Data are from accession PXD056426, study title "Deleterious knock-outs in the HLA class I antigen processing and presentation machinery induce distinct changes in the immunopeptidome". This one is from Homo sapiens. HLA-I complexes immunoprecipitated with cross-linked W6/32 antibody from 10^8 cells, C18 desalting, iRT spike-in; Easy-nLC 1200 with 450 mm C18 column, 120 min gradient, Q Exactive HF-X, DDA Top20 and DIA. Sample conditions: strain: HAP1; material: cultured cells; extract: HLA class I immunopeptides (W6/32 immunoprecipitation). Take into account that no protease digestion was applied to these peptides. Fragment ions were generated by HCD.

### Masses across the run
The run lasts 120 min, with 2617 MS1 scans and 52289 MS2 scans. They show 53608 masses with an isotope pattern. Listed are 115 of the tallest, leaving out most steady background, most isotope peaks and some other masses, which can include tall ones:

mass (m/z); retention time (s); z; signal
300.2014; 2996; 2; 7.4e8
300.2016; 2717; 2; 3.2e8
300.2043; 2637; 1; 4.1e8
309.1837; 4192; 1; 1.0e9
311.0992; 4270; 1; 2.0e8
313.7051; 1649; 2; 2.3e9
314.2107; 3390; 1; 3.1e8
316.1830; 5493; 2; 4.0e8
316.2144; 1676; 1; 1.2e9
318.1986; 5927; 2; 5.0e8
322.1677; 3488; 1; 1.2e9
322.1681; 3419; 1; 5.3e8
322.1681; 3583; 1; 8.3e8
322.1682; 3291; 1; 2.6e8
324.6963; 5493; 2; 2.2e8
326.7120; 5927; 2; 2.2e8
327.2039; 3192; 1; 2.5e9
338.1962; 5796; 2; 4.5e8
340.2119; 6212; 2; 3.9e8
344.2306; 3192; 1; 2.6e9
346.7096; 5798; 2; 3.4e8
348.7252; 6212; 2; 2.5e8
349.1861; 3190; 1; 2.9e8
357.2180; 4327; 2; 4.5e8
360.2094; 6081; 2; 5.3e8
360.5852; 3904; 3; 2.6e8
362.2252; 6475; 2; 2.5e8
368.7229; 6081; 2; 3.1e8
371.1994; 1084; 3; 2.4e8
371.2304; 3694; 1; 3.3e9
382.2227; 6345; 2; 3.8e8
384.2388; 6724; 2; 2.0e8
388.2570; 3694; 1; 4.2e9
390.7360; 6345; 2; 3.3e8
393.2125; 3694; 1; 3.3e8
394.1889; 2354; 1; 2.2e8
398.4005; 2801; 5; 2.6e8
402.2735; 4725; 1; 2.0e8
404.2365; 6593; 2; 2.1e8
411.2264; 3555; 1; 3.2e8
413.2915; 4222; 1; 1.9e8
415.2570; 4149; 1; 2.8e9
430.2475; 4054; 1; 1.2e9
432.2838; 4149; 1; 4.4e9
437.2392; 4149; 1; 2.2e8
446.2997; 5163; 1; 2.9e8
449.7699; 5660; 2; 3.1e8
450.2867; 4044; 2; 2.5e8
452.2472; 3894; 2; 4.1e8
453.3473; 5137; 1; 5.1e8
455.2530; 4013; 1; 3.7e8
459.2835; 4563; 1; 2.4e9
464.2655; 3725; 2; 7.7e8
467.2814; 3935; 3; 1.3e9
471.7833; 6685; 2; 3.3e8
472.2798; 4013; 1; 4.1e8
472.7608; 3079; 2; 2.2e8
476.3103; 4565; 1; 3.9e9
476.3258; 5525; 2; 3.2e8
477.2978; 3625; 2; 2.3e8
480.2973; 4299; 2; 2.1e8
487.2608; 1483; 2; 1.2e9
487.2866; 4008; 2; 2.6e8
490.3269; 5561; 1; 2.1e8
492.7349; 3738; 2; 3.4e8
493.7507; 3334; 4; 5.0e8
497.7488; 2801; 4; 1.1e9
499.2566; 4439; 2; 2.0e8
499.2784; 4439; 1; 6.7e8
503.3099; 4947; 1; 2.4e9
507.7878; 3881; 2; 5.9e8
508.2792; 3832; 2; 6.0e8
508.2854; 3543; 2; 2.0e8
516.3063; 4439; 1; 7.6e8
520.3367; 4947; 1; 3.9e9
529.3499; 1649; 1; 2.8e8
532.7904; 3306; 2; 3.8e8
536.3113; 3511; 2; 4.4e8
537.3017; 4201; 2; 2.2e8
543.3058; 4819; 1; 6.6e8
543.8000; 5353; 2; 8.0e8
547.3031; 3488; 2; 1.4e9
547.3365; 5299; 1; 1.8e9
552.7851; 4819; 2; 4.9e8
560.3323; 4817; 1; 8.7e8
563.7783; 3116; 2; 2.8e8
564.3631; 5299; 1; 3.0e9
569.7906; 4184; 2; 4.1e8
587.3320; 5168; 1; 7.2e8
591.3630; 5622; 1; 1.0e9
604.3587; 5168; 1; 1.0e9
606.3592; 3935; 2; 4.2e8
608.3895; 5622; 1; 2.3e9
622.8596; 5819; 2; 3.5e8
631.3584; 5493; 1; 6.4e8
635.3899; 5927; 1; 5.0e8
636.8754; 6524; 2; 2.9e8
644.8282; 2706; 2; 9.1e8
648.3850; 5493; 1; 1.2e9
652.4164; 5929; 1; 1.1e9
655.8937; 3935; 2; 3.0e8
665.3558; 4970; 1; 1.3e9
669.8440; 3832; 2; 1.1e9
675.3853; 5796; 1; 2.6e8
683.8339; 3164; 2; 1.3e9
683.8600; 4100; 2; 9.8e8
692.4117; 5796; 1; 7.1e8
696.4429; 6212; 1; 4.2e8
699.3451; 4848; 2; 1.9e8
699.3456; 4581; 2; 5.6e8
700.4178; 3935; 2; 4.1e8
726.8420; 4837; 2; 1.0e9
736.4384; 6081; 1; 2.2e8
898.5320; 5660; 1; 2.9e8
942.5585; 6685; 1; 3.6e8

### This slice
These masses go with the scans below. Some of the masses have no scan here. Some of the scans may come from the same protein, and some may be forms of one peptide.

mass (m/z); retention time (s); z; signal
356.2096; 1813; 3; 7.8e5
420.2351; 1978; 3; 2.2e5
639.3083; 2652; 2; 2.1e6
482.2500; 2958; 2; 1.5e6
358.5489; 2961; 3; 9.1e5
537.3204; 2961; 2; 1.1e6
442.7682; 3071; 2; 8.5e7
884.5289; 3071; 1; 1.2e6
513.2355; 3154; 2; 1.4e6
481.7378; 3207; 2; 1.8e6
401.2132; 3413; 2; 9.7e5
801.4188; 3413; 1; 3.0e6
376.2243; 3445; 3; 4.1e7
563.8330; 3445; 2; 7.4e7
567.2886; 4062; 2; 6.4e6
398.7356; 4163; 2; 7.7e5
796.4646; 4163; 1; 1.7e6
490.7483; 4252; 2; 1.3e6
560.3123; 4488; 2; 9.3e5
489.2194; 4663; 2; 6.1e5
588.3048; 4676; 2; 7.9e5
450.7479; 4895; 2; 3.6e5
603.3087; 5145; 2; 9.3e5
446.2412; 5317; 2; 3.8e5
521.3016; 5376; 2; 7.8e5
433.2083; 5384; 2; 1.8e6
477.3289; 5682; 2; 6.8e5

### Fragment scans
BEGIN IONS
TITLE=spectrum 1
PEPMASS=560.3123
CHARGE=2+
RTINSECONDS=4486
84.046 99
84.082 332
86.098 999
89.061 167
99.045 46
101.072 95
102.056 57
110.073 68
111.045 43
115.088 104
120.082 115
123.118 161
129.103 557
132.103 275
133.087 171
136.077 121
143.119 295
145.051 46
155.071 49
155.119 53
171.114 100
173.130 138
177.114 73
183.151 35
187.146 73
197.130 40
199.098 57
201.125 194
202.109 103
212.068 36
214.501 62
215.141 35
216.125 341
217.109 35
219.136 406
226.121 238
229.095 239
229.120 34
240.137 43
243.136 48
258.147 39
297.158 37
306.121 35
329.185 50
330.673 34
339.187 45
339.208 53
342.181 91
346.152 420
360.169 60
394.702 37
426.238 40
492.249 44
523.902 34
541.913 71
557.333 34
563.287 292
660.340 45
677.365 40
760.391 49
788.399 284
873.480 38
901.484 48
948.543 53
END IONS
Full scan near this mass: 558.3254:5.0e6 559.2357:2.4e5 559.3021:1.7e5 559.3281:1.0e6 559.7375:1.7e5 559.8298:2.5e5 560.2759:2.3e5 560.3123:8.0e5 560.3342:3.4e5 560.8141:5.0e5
Candidate peptides:
1) KEAYAPQISL [almost certain, 99%]
From: Granule associated Rac and RHOG effector protein 1 (GARRE1, O15063)
Peak identities: 132.10: y1; 219.14: y2; 557.33: y5; 258.15: b2; 329.19: b3; 492.25: b4; 563.29: b5; 660.34: b6; 330.67: b6 2+; 788.40: b7; 394.70: b7 2+; 901.48: b8; 201.13: y2-H2O; 240.14: b2-H2O; 873.48: a8; 297.16: int(APQ); 339.21: int(PQI); 426.24: int(PQIS); 84.05: imm. E-H2O; 84.08: imm. K-NH3; 86.10: imm. L/I; 101.07: imm. Q; 102.06: imm. E; 136.08: imm. Y

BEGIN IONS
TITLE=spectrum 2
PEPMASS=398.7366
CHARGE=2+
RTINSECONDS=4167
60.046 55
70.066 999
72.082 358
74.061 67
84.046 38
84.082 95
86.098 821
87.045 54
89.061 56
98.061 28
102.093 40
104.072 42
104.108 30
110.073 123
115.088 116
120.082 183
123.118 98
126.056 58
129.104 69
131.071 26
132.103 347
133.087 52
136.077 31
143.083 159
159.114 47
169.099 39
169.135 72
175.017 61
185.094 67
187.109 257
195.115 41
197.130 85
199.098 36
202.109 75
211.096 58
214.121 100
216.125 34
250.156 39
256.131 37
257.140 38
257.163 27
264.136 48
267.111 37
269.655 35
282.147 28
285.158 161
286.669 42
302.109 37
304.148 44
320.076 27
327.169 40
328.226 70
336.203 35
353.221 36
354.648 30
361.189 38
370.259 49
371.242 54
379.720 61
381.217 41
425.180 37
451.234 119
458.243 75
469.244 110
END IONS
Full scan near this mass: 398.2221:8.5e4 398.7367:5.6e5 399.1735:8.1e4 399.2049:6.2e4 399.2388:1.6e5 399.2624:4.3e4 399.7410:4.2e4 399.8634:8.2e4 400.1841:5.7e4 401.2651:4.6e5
Candidate peptides:
1) AAAAPSPVL [almost certain, 98%]
From: Single-stranded DNA-binding protein 2 (SSBP2, P81877) (or a close relative)
Peak identities: 132.10: y1; 328.23: y3; 143.08: b2; 214.12: b3; 285.16: b4; 469.24: b6; 451.23: b6-H2O; 115.09: a2; 257.16: a4; 169.10: int(AP); 169.14: int(PV-CO); 185.09: int(PS); 197.13: int(PV); 256.13: int(APS); 264.14: int(PSP-H2O); 282.15: int(PSP); 327.17: int(AAPS); 381.22: int(PSPV); 60.05: imm. S; 70.07: imm. P; 72.08: imm. V; 86.10: imm. L/I

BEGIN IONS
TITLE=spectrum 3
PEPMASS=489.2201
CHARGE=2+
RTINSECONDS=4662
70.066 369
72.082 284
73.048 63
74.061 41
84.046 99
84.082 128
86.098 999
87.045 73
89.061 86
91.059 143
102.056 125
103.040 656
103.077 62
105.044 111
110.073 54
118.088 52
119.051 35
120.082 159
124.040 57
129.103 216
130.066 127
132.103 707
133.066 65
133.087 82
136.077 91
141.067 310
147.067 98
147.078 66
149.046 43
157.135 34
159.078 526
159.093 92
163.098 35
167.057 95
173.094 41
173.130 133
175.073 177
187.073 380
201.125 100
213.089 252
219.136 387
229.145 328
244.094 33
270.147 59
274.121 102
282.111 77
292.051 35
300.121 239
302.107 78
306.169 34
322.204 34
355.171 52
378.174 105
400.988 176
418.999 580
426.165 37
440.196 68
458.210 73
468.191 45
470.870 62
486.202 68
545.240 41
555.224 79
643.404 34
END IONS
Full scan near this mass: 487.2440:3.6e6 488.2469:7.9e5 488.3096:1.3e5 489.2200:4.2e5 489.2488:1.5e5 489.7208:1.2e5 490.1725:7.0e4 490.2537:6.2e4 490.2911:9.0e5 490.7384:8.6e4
Candidate peptides:
1) GEPDSWSSL [almost certain, 99%]
From: A-kinase anchor protein 13 (AKAP13, Q12802)
Peak identities: 132.10: y1; 219.14: y2; 306.17: y3; 187.07: b2; 201.13: y2-H2O; 159.08: a2; 282.11: int(PDS-H2O); 300.12: int(PDS); 486.20: int(PDSW); 70.07: imm. P; 84.05: imm. E-H2O; 86.10: imm. L/I; 102.06: imm. E; 159.09: imm. W

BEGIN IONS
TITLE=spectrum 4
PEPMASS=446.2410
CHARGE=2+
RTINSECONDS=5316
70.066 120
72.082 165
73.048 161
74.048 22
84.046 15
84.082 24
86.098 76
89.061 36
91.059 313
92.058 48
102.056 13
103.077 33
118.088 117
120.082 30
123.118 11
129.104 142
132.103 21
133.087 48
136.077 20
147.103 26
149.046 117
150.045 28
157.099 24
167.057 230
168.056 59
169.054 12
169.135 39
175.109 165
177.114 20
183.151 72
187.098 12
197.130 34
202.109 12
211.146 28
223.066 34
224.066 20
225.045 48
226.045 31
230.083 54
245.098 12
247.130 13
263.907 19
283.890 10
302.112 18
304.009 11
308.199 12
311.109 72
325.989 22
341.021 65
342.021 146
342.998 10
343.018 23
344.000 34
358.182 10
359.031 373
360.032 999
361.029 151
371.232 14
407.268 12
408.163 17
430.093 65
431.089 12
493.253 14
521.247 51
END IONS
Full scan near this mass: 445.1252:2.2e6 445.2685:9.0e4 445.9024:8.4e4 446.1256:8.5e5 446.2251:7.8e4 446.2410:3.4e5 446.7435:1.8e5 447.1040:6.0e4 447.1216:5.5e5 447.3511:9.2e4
Candidate peptides:
1) YM(+15.99)PIPVGV [almost certain, 99%]
From: 3-hydroxy-3-methylglutaryl-coenzyme A reductase (HMGCR, P04035)
Peak identities: 118.09: y1; 175.11: y2; 371.23: y4; 311.11: b2; 408.16: b3; 521.25: b4; 157.10: y2-H2O; 493.25: a4; 70.07: imm. P; 72.08: imm. V; 86.10: imm. L/I; 136.08: imm. Y

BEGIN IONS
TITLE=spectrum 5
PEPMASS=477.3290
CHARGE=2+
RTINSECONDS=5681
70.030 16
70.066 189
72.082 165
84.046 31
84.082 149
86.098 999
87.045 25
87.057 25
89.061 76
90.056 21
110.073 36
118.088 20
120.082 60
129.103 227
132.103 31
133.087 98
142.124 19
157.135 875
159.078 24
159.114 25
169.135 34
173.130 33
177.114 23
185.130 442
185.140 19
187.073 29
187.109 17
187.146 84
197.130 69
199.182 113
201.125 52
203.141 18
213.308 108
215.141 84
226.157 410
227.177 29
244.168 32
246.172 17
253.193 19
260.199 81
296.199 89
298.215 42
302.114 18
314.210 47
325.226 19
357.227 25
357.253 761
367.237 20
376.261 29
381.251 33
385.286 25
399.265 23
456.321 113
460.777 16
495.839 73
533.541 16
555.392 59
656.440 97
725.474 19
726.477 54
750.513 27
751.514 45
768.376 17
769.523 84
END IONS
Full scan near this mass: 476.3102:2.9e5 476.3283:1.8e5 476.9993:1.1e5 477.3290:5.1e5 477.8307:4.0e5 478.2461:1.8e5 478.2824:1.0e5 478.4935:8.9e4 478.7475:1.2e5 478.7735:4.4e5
Candidate peptides:
1) AILTVVPKI [almost certain, 99%]
From: DDB1- and CUL4-associated factor 1 (DCAF1, Q9Y4B6)
Peak identities: 132.10: y1; 260.20: y2; 357.25: y3; 456.32: y4; 555.39: y5; 656.44: y6; 769.52: y7; 185.13: b2; 298.22: b3; 399.27: b4; 751.51: y7-H2O; 376.26: y7-H2O 2+; 381.25: b4-H2O; 157.14: a2; 169.14: int(VP-CO); 173.13: int(TV-CO); 187.15: int(LT-CO); 197.13: int(VP); 199.18: int(IL-CO); 201.13: int(TV); 215.14: int(LT); 226.16: int(PK); 227.18: int(IL); 296.20: int(VVP); 314.21: int(LTV); 325.23: int(VPK); 70.07: imm. P; 72.08: imm. V; 84.08: imm. K-NH3; 86.10: imm. L/I

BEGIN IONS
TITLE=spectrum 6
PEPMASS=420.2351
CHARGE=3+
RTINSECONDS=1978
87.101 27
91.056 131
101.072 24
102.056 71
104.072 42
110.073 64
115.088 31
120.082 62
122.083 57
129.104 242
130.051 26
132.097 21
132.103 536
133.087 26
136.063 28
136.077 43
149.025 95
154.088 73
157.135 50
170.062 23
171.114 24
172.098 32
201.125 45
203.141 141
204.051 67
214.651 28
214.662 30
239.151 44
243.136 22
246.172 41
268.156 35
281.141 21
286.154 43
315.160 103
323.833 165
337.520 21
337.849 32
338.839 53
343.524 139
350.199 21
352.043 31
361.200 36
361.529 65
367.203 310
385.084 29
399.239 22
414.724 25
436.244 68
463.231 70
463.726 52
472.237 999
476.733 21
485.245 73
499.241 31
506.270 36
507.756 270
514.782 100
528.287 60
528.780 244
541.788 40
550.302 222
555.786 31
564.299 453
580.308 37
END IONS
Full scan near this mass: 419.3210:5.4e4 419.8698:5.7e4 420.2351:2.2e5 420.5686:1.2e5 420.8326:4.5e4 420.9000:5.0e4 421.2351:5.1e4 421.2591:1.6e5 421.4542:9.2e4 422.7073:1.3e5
Candidate peptides:
1) REREKEDIAL [almost certain, 99%]
From: Rho-related BTB domain-containing protein 1 (RHOBTB1, O94844)
Peak identities: 132.10: y1; 203.14: y2; 286.15: b2; 350.20: b5 2+; 414.72: b6 2+; 472.24: b7 2+; 528.78: b8 2+; 564.30: b9 2+; 463.23: b7-H2O 2+; 463.73: b7-NH3 2+; 555.79: b9-NH3 2+; 102.06: imm. E

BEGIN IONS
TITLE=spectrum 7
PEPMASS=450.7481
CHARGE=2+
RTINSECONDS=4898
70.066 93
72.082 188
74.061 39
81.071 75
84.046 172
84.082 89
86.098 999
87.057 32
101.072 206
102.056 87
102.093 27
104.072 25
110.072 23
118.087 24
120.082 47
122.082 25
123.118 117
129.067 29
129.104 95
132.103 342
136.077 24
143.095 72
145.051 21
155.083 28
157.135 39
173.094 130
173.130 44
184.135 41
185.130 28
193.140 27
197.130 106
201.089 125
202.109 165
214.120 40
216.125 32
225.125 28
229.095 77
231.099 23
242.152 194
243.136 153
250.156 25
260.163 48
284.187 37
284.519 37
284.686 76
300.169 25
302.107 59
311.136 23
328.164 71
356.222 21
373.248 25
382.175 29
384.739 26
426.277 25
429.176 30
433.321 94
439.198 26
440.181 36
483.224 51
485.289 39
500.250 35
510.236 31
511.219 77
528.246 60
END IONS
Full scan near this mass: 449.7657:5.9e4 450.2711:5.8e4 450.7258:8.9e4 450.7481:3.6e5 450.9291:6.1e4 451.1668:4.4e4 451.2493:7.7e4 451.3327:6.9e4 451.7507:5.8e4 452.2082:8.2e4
Candidate peptides:
1) AENGGVLQL [almost certain, 99%]
From: NHS-like protein 3 (NHSL3, Q9P206)
Peak identities: 132.10: y1; 260.16: y2; 373.25: y3; 201.09: b2; 429.18: b5; 528.25: b6; 242.15: y2-H2O; 243.14: y2-NH3; 356.22: y3-NH3; 510.24: b6-H2O; 511.22: b6-NH3; 173.09: a2; 500.25: a6; 214.12: int(GGV); 229.10: int(NGG); 328.16: int(NGGV); 72.08: imm. V; 84.05: imm. E-H2O; 86.10: imm. L/I; 87.06: imm. N; 101.07: imm. Q; 102.06: imm. E

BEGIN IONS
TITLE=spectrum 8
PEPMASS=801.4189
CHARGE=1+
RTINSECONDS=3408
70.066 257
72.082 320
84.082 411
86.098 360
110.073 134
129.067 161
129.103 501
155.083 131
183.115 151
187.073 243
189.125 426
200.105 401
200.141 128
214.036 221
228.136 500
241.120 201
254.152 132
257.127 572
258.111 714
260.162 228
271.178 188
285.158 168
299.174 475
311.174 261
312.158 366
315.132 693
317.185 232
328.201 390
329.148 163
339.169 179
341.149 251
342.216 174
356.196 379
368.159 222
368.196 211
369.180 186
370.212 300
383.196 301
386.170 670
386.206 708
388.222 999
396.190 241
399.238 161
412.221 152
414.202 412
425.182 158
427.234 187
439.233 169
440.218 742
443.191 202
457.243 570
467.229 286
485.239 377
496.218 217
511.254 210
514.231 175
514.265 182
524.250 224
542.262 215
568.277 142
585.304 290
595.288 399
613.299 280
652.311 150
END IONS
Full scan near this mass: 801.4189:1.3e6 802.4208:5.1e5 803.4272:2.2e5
Candidate peptides:
1) GEAGVAGAGL [almost certain, 99%]
From: Taurine up-regulated 1 protein (TUG1, A0A6I8PU40)
Peak identities: 189.13: y2; 260.16: y3; 317.19: y4; 388.22: y5; 187.07: b2; 258.11: b3; 315.13: b4; 414.20: b5; 485.24: b6; 542.26: b7; 613.30: b8; 299.17: y4-H2O; 396.19: b5-H2O; 467.23: b6-H2O; 524.25: b7-H2O; 595.29: b8-H2O; 652.31: b9-H2O; 386.21: a5; 457.24: a6; 514.27: a7; 585.30: a8; 200.11: int(AGA); 228.14: int(AGV); 257.13: int(AGAG); 285.16: int(GVAG); 72.08: imm. V; 86.10: imm. L/I

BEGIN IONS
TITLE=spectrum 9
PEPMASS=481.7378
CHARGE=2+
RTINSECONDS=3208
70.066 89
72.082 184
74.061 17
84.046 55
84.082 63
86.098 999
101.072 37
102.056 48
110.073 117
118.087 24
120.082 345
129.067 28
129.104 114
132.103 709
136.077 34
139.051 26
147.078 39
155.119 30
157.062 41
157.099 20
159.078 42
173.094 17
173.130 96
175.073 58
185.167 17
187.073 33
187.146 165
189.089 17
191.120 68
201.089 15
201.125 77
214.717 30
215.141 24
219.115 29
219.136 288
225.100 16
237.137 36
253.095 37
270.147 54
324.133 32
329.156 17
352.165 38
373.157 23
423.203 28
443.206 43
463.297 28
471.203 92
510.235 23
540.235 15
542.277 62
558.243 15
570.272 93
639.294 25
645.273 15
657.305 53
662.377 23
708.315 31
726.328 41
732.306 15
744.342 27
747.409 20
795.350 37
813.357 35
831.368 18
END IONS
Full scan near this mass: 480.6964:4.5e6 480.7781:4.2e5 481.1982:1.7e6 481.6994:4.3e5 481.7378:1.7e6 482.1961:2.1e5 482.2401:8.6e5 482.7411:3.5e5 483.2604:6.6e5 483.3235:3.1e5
Candidate peptides:
1) FADHVSSSL [about even, 60%]
2) DLHGFSSSL [about even, 40%]
From: Protein virilizer homolog (VIRMA, Q69YN4), if the peptide is right
Peak identities, taking the likeliest candidate: 132.10: y1; 219.14: y2; 219.12: b2; 471.20: b4; 570.27: b5; 657.31: b6; 329.16: b6 2+; 744.34: b7; 831.37: b8; 201.13: y2-H2O; 639.29: b6-H2O; 726.33: b7-H2O; 813.36: b8-H2O; 191.12: a2; 443.21: a4; 542.28: a5; 147.08: int(SS-CO); 157.06: int(SS-H2O); 159.08: int(AD-CO); 175.07: int(SS); 187.07: int(AD); 225.10: int(DH-CO); 237.14: int(HV); 253.10: int(DH); 324.13: int(ADH); 352.17: int(DHV); 423.20: int(ADHV); 72.08: imm. V; 86.10: imm. L/I; 110.07: imm. H; 120.08: imm. F

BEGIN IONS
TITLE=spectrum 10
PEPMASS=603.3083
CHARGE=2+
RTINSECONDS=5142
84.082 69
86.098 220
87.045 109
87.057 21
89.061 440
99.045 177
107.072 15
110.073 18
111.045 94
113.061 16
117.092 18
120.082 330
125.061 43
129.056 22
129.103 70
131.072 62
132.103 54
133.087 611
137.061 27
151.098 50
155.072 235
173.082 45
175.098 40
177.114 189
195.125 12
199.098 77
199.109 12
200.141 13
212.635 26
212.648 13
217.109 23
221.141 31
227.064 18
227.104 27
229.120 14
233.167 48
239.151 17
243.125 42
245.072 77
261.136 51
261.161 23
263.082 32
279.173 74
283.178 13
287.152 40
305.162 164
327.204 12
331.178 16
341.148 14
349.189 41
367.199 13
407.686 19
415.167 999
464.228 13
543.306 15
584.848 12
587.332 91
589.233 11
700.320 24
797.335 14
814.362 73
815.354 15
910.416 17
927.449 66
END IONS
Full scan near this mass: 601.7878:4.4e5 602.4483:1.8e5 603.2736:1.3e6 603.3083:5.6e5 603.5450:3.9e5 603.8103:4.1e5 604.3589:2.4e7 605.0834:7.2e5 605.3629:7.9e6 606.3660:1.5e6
Candidate peptides:
1) KEESPENLFL [highly likely, 90%]
From: Protein virilizer homolog (VIRMA, Q69YN4)
Peak identities: 132.10: y1; 279.17: y2; 700.32: b6; 814.36: b7; 407.69: b7 2+; 927.45: b8; 464.23: b8 2+; 261.16: y2-H2O; 797.34: b7-NH3; 910.42: b8-NH3; 84.08: imm. K-NH3; 86.10: imm. L/I; 87.06: imm. N; 120.08: imm. F; 815.35: b7 iso1

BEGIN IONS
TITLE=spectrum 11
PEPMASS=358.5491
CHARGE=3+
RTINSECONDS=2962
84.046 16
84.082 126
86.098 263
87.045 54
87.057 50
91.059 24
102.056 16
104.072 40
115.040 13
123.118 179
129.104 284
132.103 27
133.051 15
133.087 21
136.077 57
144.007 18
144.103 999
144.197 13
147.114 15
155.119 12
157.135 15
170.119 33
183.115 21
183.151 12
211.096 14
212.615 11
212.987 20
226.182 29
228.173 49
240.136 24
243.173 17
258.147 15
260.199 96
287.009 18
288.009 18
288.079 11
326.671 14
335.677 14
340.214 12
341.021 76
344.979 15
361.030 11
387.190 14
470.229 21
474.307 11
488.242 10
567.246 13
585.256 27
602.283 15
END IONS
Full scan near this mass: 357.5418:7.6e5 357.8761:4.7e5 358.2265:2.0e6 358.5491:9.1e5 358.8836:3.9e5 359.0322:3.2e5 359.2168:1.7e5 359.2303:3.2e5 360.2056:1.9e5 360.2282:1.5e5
Candidate peptides:
1) KEETNIVKL [almost certain, 99%]
From: A-kinase anchor protein 9 (AKAP9, Q99996)
Peak identities: 132.10: y1; 260.20: y2; 258.15: b2; 387.19: b3; 488.24: b4; 602.28: b5; 243.17: y2-NH3; 240.14: b2-H2O; 470.23: b4-H2O; 585.26: b5-NH3; 84.05: imm. E-H2O; 84.08: imm. K-NH3; 86.10: imm. L/I; 87.06: imm. N; 102.06: imm. E

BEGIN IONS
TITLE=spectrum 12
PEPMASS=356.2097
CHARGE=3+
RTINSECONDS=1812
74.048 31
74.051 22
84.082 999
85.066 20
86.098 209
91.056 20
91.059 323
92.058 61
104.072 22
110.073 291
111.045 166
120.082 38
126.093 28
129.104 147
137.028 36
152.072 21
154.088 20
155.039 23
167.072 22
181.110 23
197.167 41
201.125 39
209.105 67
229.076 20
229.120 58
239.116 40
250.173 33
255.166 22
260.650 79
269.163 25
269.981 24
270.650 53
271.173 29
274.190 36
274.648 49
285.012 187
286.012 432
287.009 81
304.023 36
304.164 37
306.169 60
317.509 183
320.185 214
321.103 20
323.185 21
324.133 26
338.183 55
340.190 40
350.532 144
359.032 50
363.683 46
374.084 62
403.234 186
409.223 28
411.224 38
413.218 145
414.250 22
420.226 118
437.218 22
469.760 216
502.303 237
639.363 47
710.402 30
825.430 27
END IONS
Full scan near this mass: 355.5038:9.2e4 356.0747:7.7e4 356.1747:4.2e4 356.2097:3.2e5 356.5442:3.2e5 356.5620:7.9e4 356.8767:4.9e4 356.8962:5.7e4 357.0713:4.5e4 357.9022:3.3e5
Candidate peptides:
1) KLDAHVERV [almost certain, 99%]
From: Peroxisomal ATPase PEX1 (PEX1, O43933)
Peak identities: 274.19: y2; 403.23: y3; 502.30: y4; 639.36: y5; 320.19: y5 2+; 710.40: y6; 825.43: y7; 413.22: y7 2+; 469.76: y8 2+; 340.19: b3-NH3; 411.22: b4-NH3; 274.65: b5-NH3 2+; 350.53: prec-NH3 3+; 324.13: int(DAH); 437.22: int(LDAH); 84.08: imm. K-NH3; 86.10: imm. L/I; 110.07: imm. H

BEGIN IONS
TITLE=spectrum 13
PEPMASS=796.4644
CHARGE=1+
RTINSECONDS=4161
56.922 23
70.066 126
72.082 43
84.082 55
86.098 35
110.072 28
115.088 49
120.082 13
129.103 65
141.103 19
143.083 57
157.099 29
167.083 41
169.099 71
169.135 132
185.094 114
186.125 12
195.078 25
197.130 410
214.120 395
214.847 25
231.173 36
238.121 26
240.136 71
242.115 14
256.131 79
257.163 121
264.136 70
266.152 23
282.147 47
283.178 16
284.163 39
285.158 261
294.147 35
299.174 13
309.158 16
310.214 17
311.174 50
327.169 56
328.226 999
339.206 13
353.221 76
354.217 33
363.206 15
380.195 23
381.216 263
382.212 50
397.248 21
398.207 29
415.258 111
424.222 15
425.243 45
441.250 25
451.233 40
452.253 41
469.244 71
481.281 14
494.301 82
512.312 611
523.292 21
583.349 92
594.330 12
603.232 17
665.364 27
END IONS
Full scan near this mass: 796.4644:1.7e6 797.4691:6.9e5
Same neutral mass as scan 2, at another charge and at about the same time. Shared peaks include scan 2's b2, b3, b4, b6 and y3.
Candidate peptides:
1) AAAAPSPVL [almost certain, 99%]
From: Single-stranded DNA-binding protein 2 (SSBP2, P81877) (or a close relative)
Peak identities: 231.17: y2; 328.23: y3; 415.26: y4; 512.31: y5; 583.35: y6; 143.08: b2; 214.12: b3; 285.16: b4; 382.21: b5; 469.24: b6; 665.36: b8; 310.21: y3-H2O; 397.25: y4-H2O; 494.30: y5-H2O; 451.23: b6-H2O; 115.09: a2; 186.13: a3; 257.16: a4; 354.22: a5; 441.25: a6; 141.10: int(AP-CO); 157.10: int(PS-CO); 167.08: int(PS-H2O); 169.10: int(AP); 169.14: int(PV-CO); 185.09: int(PS); 197.13: int(PV); 238.12: int(APS-H2O); 240.14: int(AAP); 256.13: int(APS); 264.14: int(PSP-H2O); 266.15: int(SPV-H2O); 282.15: int(PSP); 284.16: int(SPV); 311.17: int(AAAP); 327.17: int(AAPS); 381.22: int(PSPV); 70.07: imm. P; 72.08: imm. V; 86.10: imm. L/I

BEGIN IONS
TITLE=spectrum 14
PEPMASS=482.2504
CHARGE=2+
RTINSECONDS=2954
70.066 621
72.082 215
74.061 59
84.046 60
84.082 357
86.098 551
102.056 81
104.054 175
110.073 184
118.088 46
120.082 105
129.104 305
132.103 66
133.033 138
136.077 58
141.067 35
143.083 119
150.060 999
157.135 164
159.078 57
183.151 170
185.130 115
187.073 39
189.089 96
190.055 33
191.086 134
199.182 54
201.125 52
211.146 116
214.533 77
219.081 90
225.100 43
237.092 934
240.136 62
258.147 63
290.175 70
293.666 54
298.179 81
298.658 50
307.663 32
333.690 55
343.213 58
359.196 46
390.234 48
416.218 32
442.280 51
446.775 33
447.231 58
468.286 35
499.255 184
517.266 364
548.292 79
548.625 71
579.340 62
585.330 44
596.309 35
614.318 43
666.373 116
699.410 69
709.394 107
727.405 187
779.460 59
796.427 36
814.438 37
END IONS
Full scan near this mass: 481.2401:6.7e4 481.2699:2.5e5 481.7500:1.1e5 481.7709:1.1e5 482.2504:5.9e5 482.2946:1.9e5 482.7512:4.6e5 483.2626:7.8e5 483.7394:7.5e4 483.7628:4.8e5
Candidate peptides:
1) KETGTPISM [almost certain, 99%]
From: DNA polymerase alpha catalytic subunit (POLA1, P09884)
Peak identities: 150.06: y1; 237.09: y2; 447.23: y4; 258.15: b2; 359.20: b3; 416.22: b4; 517.27: b5; 614.32: b6; 307.66: b6 2+; 727.41: b7; 814.44: b8; 219.08: y2-H2O; 240.14: b2-H2O; 499.26: b5-H2O; 596.31: b6-H2O; 298.66: b6-H2O 2+; 709.39: b7-H2O; 796.43: b8-H2O; 699.41: a7; 141.07: int(TG-H2O); 159.08: int(TG); 183.15: int(PI-CO); 201.13: int(IS); 211.15: int(PI); 298.18: int(PIS); 70.07: imm. P; 74.06: imm. T; 84.05: imm. E-H2O; 84.08: imm. K-NH3; 86.10: imm. L/I; 102.06: imm. E; 104.05: imm. M

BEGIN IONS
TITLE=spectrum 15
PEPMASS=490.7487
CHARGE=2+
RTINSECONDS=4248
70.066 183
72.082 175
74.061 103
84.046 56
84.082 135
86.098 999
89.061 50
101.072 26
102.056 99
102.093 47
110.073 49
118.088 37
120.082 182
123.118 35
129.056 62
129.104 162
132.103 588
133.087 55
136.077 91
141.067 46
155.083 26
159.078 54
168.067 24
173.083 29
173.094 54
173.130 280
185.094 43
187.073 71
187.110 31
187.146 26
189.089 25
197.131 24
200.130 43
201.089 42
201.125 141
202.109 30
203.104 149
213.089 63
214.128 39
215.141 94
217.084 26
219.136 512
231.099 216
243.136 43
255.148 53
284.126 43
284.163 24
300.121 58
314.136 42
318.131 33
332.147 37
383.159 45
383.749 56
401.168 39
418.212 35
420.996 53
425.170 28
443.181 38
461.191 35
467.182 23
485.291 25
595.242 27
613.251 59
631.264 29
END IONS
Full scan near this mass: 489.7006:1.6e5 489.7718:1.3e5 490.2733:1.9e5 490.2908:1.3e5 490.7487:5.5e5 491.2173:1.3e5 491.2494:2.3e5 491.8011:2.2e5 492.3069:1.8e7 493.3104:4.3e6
Candidate peptides:
1) TETESTLSL [almost certain, 99%]
From: 3-hydroxy-3-methylglutaryl-coenzyme A reductase (HMGCR, P04035)
Peak identities: 132.10: y1; 219.14: y2; 231.10: b2; 332.15: b3; 461.19: b4; 201.13: y2-H2O; 213.09: b2-H2O; 314.14: b3-H2O; 443.18: b4-H2O; 631.26: b6-H2O; 74.06: a1; 203.10: a2; 187.15: int(TL-CO); 189.09: int(ST); 197.13: int(TL-H2O); 215.14: int(TL); 217.08: int(ES); 300.12: int(TES-H2O); 318.13: int(TES); 84.05: imm. E-H2O; 86.10: imm. L/I; 102.06: imm. E

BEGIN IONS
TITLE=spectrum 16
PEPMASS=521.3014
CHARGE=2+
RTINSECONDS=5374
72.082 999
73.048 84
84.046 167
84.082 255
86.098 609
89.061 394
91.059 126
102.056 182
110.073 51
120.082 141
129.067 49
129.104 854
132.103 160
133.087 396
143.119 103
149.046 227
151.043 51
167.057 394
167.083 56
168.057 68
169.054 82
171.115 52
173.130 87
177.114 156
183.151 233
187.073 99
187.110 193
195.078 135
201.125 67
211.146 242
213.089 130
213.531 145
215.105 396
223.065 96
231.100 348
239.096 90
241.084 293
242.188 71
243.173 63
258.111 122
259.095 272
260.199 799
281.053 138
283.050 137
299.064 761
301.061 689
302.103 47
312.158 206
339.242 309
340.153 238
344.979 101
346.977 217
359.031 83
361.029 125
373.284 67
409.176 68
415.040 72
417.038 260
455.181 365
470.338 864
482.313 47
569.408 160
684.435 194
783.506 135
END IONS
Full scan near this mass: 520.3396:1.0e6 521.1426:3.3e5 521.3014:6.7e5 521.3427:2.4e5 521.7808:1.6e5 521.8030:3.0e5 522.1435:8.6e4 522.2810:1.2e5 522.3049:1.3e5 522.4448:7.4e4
Candidate peptides:
1) EEVDVPIKL [almost certain, 99%]
From: Ephrin type-B receptor 1 (EPHB1, P54762) (or a close relative)
Peak identities: 132.10: y1; 260.20: y2; 373.28: y3; 470.34: y4; 569.41: y5; 684.44: y6; 783.51: y7; 259.10: b2; 242.19: y2-H2O; 243.17: y2-NH3; 241.08: b2-H2O; 340.15: b3-H2O; 455.18: b4-H2O; 102.06: a1; 231.10: a2; 312.16: int(DVP); 339.24: int(PIK); 72.08: imm. V; 84.05: imm. E-H2O; 84.08: imm. K-NH3; 86.10: imm. L/I

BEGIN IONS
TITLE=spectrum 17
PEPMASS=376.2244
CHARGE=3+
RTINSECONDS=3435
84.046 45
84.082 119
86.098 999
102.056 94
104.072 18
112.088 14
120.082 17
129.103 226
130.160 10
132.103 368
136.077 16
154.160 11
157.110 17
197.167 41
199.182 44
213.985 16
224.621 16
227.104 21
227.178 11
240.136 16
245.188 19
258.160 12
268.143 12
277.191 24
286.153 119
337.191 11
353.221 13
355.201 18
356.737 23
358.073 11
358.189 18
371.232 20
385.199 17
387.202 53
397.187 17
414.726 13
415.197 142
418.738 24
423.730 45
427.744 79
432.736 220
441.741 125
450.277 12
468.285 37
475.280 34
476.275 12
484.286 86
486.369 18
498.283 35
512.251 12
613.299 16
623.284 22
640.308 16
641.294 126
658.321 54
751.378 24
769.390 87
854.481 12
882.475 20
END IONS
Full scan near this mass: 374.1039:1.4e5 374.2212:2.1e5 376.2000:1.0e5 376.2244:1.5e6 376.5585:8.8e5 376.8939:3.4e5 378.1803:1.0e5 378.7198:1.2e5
Candidate peptides:
1) REEPEKIIL [almost certain, 99%]
From: A-kinase anchor protein 13 (AKAP13, Q12802)
Peak identities: 132.10: y1; 245.19: y2; 486.37: y4; 356.74: y6 2+; 286.15: b2; 415.20: b3; 512.25: b4; 641.29: b5; 769.39: b6; 385.20: b6 2+; 882.48: b7; 441.74: b7 2+; 498.28: b8 2+; 227.18: y2-H2O; 268.14: b2-H2O; 397.19: b3-H2O; 623.28: b5-H2O; 751.38: b6-H2O; 432.74: b7-H2O 2+; 258.16: a2; 387.20: a3; 613.30: a5; 854.48: a7; 227.10: int(EP); 337.19: int(PEK-H2O); 353.22: int(EKI-H2O); 355.20: int(PEK); 371.23: int(EKI); 468.29: int(PEKI); 84.05: imm. E-H2O; 84.08: imm. K-NH3; 86.10: imm. L/I; 102.06: imm. E; 112.09: imm. R-NH3

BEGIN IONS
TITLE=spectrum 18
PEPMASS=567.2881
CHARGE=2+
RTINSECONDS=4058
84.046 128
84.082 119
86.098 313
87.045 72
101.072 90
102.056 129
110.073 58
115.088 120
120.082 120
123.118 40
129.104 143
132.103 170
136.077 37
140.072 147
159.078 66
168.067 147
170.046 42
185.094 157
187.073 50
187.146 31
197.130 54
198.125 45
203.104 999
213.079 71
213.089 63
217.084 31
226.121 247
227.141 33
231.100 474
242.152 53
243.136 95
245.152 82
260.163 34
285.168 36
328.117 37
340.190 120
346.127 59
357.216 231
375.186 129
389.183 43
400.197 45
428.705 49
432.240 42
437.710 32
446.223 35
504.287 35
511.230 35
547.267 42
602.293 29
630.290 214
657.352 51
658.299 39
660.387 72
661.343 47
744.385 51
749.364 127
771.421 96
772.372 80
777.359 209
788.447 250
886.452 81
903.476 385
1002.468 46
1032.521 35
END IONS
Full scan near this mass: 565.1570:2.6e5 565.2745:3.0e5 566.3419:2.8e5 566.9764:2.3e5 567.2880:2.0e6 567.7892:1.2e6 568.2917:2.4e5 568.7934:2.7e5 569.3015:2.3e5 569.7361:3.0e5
Candidate peptides:
1) TEDQRFPQL [almost certain, 99%]
From: RNA-binding protein NOB1 (NOB1, Q9ULX3)
Peak identities: 132.10: y1; 260.16: y2; 357.22: y3; 504.29: y4; 660.39: y5; 788.45: y6; 903.48: y7; 1032.52: y8; 231.10: b2; 346.13: b3; 630.29: b5; 777.36: b6; 389.18: b6 2+; 437.71: b7 2+; 1002.47: b8; 242.15: y2-H2O; 243.14: y2-NH3; 340.19: y3-NH3; 771.42: y6-NH3; 886.45: y7-NH3; 213.09: b2-H2O; 328.12: b3-H2O; 428.71: b7-H2O 2+; 203.10: a2; 602.29: a5; 749.36: a6; 198.13: int(PQ-CO); 226.12: int(PQ); 285.17: int(QR); 400.20: int(DQR); 432.24: int(QRF); 547.27: int(DQRF); 84.05: imm. E-H2O; 86.10: imm. L/I; 101.07: imm. Q; 102.06: imm. E; 120.08: imm. F

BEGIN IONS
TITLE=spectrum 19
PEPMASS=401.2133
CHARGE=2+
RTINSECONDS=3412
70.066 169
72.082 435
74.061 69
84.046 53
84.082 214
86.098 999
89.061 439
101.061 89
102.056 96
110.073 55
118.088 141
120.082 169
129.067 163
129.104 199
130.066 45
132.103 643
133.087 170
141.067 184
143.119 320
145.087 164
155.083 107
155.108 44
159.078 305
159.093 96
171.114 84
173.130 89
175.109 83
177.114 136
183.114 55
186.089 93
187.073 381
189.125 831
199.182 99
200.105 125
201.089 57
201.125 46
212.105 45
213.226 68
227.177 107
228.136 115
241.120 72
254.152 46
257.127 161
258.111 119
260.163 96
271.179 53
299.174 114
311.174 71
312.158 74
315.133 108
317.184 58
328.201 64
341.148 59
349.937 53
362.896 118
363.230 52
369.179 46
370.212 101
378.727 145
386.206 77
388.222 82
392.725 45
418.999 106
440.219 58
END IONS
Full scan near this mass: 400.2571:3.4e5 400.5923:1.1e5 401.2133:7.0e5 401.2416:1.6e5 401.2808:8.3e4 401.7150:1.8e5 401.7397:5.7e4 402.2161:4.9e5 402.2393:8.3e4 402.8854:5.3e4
The same neutral mass as scan 8, in a different charge state and at about the same time. Recurring here: that scan's b2, b3, b4, y2, y3, y4 and y5.
Candidate peptides:
1) GEAGVAGAGL [almost certain, 99%]
From: Taurine up-regulated 1 protein (TUG1, A0A6I8PU40)
Peak identities: 132.10: y1; 189.13: y2; 260.16: y3; 317.18: y4; 388.22: y5; 187.07: b2; 258.11: b3; 315.13: b4; 171.11: y2-H2O; 299.17: y4-H2O; 159.08: a2; 129.07: int(AG); 186.09: int(GAG); 200.11: int(AGA); 201.09: int(EA); 228.14: int(AGV); 257.13: int(AGAG); 72.08: imm. V; 84.05: imm. E-H2O; 86.10: imm. L/I; 102.06: imm. E

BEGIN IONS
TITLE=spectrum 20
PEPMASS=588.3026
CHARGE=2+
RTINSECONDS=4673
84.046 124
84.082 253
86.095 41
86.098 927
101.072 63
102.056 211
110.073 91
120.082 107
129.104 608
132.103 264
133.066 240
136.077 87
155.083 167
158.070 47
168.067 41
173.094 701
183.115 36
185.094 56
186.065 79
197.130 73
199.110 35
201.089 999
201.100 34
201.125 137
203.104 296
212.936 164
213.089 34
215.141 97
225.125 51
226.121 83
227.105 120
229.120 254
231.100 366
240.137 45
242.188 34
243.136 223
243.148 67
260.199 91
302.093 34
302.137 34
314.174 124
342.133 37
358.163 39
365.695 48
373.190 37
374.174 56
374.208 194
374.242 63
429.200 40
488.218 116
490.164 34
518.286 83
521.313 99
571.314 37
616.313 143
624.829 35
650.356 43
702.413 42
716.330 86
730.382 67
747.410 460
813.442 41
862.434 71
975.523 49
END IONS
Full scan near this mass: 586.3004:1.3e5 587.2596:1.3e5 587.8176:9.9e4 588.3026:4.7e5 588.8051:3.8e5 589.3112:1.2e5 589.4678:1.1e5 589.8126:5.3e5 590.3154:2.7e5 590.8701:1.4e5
Candidate peptides:
1) AELDPEFNKL [highly likely, 90%]
From: ATPase family AAA domain-containing protein 2B (ATAD2B, Q9ULI0)
Peak identities: 132.10: y1; 260.20: y2; 374.24: y3; 521.31: y4; 650.36: y5; 747.41: y6; 374.21: y6 2+; 862.43: y7; 975.52: y8; 201.09: b2; 314.17: b3; 429.20: b4; 242.19: y2-H2O; 730.38: y6-NH3; 365.70: y6-NH3 2+; 173.09: a2; 185.09: int(DP-CO); 199.11: int(PE-CO); 201.13: int(LD-CO); 213.09: int(DP); 215.14: int(EL-CO); 225.13: int(EL-H2O); 227.11: int(PE); 229.12: int(LD); 243.14: int(EL); 243.15: int(NK); 342.13: int(DPE); 358.16: int(ELD); 374.17: int(PEF); 488.22: int(PEFN); 616.31: int(PEFNK); 84.05: imm. E-H2O; 84.08: imm. K-NH3; 86.10: imm. L/I; 102.06: imm. E; 120.08: imm. F

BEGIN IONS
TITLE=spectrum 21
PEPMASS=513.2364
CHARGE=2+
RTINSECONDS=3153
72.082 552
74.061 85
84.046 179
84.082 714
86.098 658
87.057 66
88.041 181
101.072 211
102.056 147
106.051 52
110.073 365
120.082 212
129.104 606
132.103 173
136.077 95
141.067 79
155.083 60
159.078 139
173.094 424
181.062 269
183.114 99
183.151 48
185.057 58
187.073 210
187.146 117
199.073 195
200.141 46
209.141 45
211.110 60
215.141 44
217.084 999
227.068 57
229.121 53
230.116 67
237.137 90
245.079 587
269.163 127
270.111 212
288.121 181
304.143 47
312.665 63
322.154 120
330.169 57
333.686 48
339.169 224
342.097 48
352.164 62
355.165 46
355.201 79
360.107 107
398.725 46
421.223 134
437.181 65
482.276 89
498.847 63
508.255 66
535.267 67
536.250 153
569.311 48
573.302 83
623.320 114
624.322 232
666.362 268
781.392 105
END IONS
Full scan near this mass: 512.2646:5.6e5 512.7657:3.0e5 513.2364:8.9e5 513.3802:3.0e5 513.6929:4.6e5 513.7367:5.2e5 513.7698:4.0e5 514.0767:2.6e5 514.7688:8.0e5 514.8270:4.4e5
Candidate peptides:
1) DEDPSHVNL [almost certain, 99%]
From: Ankyrin repeat and SAM domain-containing protein 6 (ANKS6, Q68DC2)
Peak identities: 132.10: y1; 482.28: y4; 569.31: y5; 666.36: y6; 333.69: y6 2+; 781.39: y7; 245.08: b2; 360.11: b3; 229.12: y2-NH3; 227.07: b2-H2O; 342.10: b3-H2O; 88.04: a1; 217.08: a2; 304.14: int(PSH-H2O); 322.15: int(PSH); 421.22: int(PSHV); 437.18: int(DPSH); 535.27: int(PSHVN); 72.08: imm. V; 84.05: imm. E-H2O; 86.10: imm. L/I; 87.06: imm. N; 102.06: imm. E; 110.07: imm. H

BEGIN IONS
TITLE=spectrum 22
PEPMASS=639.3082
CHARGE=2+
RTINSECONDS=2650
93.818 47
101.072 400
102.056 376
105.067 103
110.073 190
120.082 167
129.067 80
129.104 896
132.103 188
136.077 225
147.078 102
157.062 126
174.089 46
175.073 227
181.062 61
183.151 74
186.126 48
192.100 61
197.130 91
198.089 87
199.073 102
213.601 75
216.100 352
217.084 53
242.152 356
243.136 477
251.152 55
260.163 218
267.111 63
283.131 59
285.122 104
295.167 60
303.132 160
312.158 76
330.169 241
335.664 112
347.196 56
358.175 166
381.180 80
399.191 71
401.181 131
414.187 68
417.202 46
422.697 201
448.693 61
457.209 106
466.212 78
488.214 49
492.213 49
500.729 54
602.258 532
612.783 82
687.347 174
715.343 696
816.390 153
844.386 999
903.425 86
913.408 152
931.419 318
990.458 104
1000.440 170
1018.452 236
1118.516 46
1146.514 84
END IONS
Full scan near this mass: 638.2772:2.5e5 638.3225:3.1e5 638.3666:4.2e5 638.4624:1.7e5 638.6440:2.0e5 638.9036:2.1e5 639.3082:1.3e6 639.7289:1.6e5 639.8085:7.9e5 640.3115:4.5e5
Candidate peptides:
1) REDSNLESSQL [almost certain, 99%]
From: Protein ELYS (AHCTF1, Q8WYP5)
Peak identities: 132.10: y1; 260.16: y2; 347.20: y3; 401.18: b3; 488.21: b4; 602.26: b5; 715.34: b6; 358.18: b6 2+; 844.39: b7; 422.70: b7 2+; 931.42: b8; 466.21: b8 2+; 1018.45: b9; 1146.51: b10; 242.15: y2-H2O; 243.14: y2-NH3; 330.17: y3-NH3; 417.20: y4-NH3; 414.19: b7-NH3 2+; 913.41: b8-H2O; 457.21: b8-H2O 2+; 1000.44: b9-H2O; 500.73: b9-H2O 2+; 687.35: a6; 816.39: a7; 903.43: a8; 990.46: a9; 1118.52: a10; 147.08: int(SS-CO); 157.06: int(SS-H2O); 175.07: int(SS); 198.09: int(SQ-H2O); 199.07: int(ES-H2O); 216.10: int(SQ); 217.08: int(ES); 285.12: int(SSQ-H2O); 303.13: int(SSQ); 101.07: imm. Q; 102.06: imm. E

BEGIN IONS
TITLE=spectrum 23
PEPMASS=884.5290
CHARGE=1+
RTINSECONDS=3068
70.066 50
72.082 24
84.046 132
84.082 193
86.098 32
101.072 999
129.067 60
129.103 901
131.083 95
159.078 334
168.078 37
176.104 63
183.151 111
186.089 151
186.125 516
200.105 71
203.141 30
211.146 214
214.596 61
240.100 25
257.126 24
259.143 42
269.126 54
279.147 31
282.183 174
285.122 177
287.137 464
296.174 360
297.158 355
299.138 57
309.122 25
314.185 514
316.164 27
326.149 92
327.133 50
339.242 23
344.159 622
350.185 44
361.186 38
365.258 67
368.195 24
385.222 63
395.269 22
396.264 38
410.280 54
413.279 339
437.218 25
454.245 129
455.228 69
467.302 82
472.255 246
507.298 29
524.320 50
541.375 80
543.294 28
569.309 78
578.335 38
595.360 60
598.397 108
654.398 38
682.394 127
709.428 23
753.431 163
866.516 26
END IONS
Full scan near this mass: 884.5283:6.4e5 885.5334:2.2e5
Candidate peptides:
1) SAQGKPLAL [almost certain, 99%]
From: Ran GTPase-activating protein 1 (RANGAP1, P46060)
Peak identities: 203.14: y2; 413.28: y4; 541.38: y5; 598.40: y6; 159.08: b2; 287.14: b3; 344.16: b4; 472.26: b5; 569.31: b6; 682.39: b7; 753.43: b8; 395.27: y4-H2O; 709.43: y7-NH3; 326.15: b4-H2O; 327.13: b4-NH3; 454.25: b5-H2O; 455.23: b5-NH3; 131.08: a2; 259.14: a3; 316.16: a4; 654.40: a7; 866.52: prec-H2O; 257.13: int(AQG); 282.18: int(PLA); 314.19: int(QGK); 339.24: int(KPL); 385.22: int(AQGK); 396.26: int(GKPL); 410.28: int(KPLA); 70.07: imm. P; 84.05: imm. Q-NH3; 84.08: imm. K-NH3; 86.10: imm. L/I; 101.07: imm. Q

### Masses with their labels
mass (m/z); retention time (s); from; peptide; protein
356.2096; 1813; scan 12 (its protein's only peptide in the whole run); KLDAHVERV; PEX1 (rests on one peptide)
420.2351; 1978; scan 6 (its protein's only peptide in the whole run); REREKEDIAL; RHOBTB1 (rests on one peptide)
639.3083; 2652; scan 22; REDSNLESSQL; AHCTF1
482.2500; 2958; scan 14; KETGTPISM; POLA1
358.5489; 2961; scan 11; KEETNIVKL; AKAP9
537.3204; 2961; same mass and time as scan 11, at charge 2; KEETNIVKL; AKAP9
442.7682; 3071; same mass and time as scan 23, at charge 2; SAQGKPLAL; RANGAP1
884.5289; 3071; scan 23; SAQGKPLAL; RANGAP1
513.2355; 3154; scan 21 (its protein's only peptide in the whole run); DEDPSHVNL; ANKS6 (rests on one peptide)
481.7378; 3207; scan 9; FADHVSSSL (uncertain); VIRMA, if the peptide is right
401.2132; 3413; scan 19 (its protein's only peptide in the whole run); GEAGVAGAGL; TUG1 (rests on one peptide)
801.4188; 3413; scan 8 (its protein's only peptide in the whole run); GEAGVAGAGL; TUG1 (rests on one peptide)
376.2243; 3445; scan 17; REEPEKIIL; AKAP13
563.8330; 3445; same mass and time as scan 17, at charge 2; REEPEKIIL; AKAP13
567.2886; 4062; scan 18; TEDQRFPQL; NOB1
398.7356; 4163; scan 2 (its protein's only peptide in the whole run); AAAAPSPVL; SSBP2 (or a close relative) (rests on one peptide)
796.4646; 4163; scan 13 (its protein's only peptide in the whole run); AAAAPSPVL; SSBP2 (or a close relative) (rests on one peptide)
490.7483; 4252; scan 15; TETESTLSL; HMGCR
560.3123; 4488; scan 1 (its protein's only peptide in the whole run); KEAYAPQISL; GARRE1 (rests on one peptide)
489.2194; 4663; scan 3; GEPDSWSSL; AKAP13
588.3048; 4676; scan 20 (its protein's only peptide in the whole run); AELDPEFNKL; ATAD2B (rests on one peptide)
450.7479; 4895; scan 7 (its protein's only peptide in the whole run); AENGGVLQL; NHSL3 (rests on one peptide)
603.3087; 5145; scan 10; KEESPENLFL; VIRMA
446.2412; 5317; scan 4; YM(+15.99)PIPVGV; HMGCR
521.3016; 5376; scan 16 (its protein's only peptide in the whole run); EEVDVPIKL; EPHB1 (or a close relative) (rests on one peptide)
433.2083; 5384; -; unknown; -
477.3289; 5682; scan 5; AILTVVPKI; DCAF1

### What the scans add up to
- Scans 3 and 17: 2 peptides of A-kinase anchor protein 13 (AKAP13, Q12802). These scans cover residues 225-233 and 1329-1337 of its 2813 residues.
- Scans 4 and 15: 2 peptides of 3-hydroxy-3-methylglutaryl-coenzyme A reductase (HMGCR, P04035). These scans cover residues 342-350 and 533-540 of its 888 residues.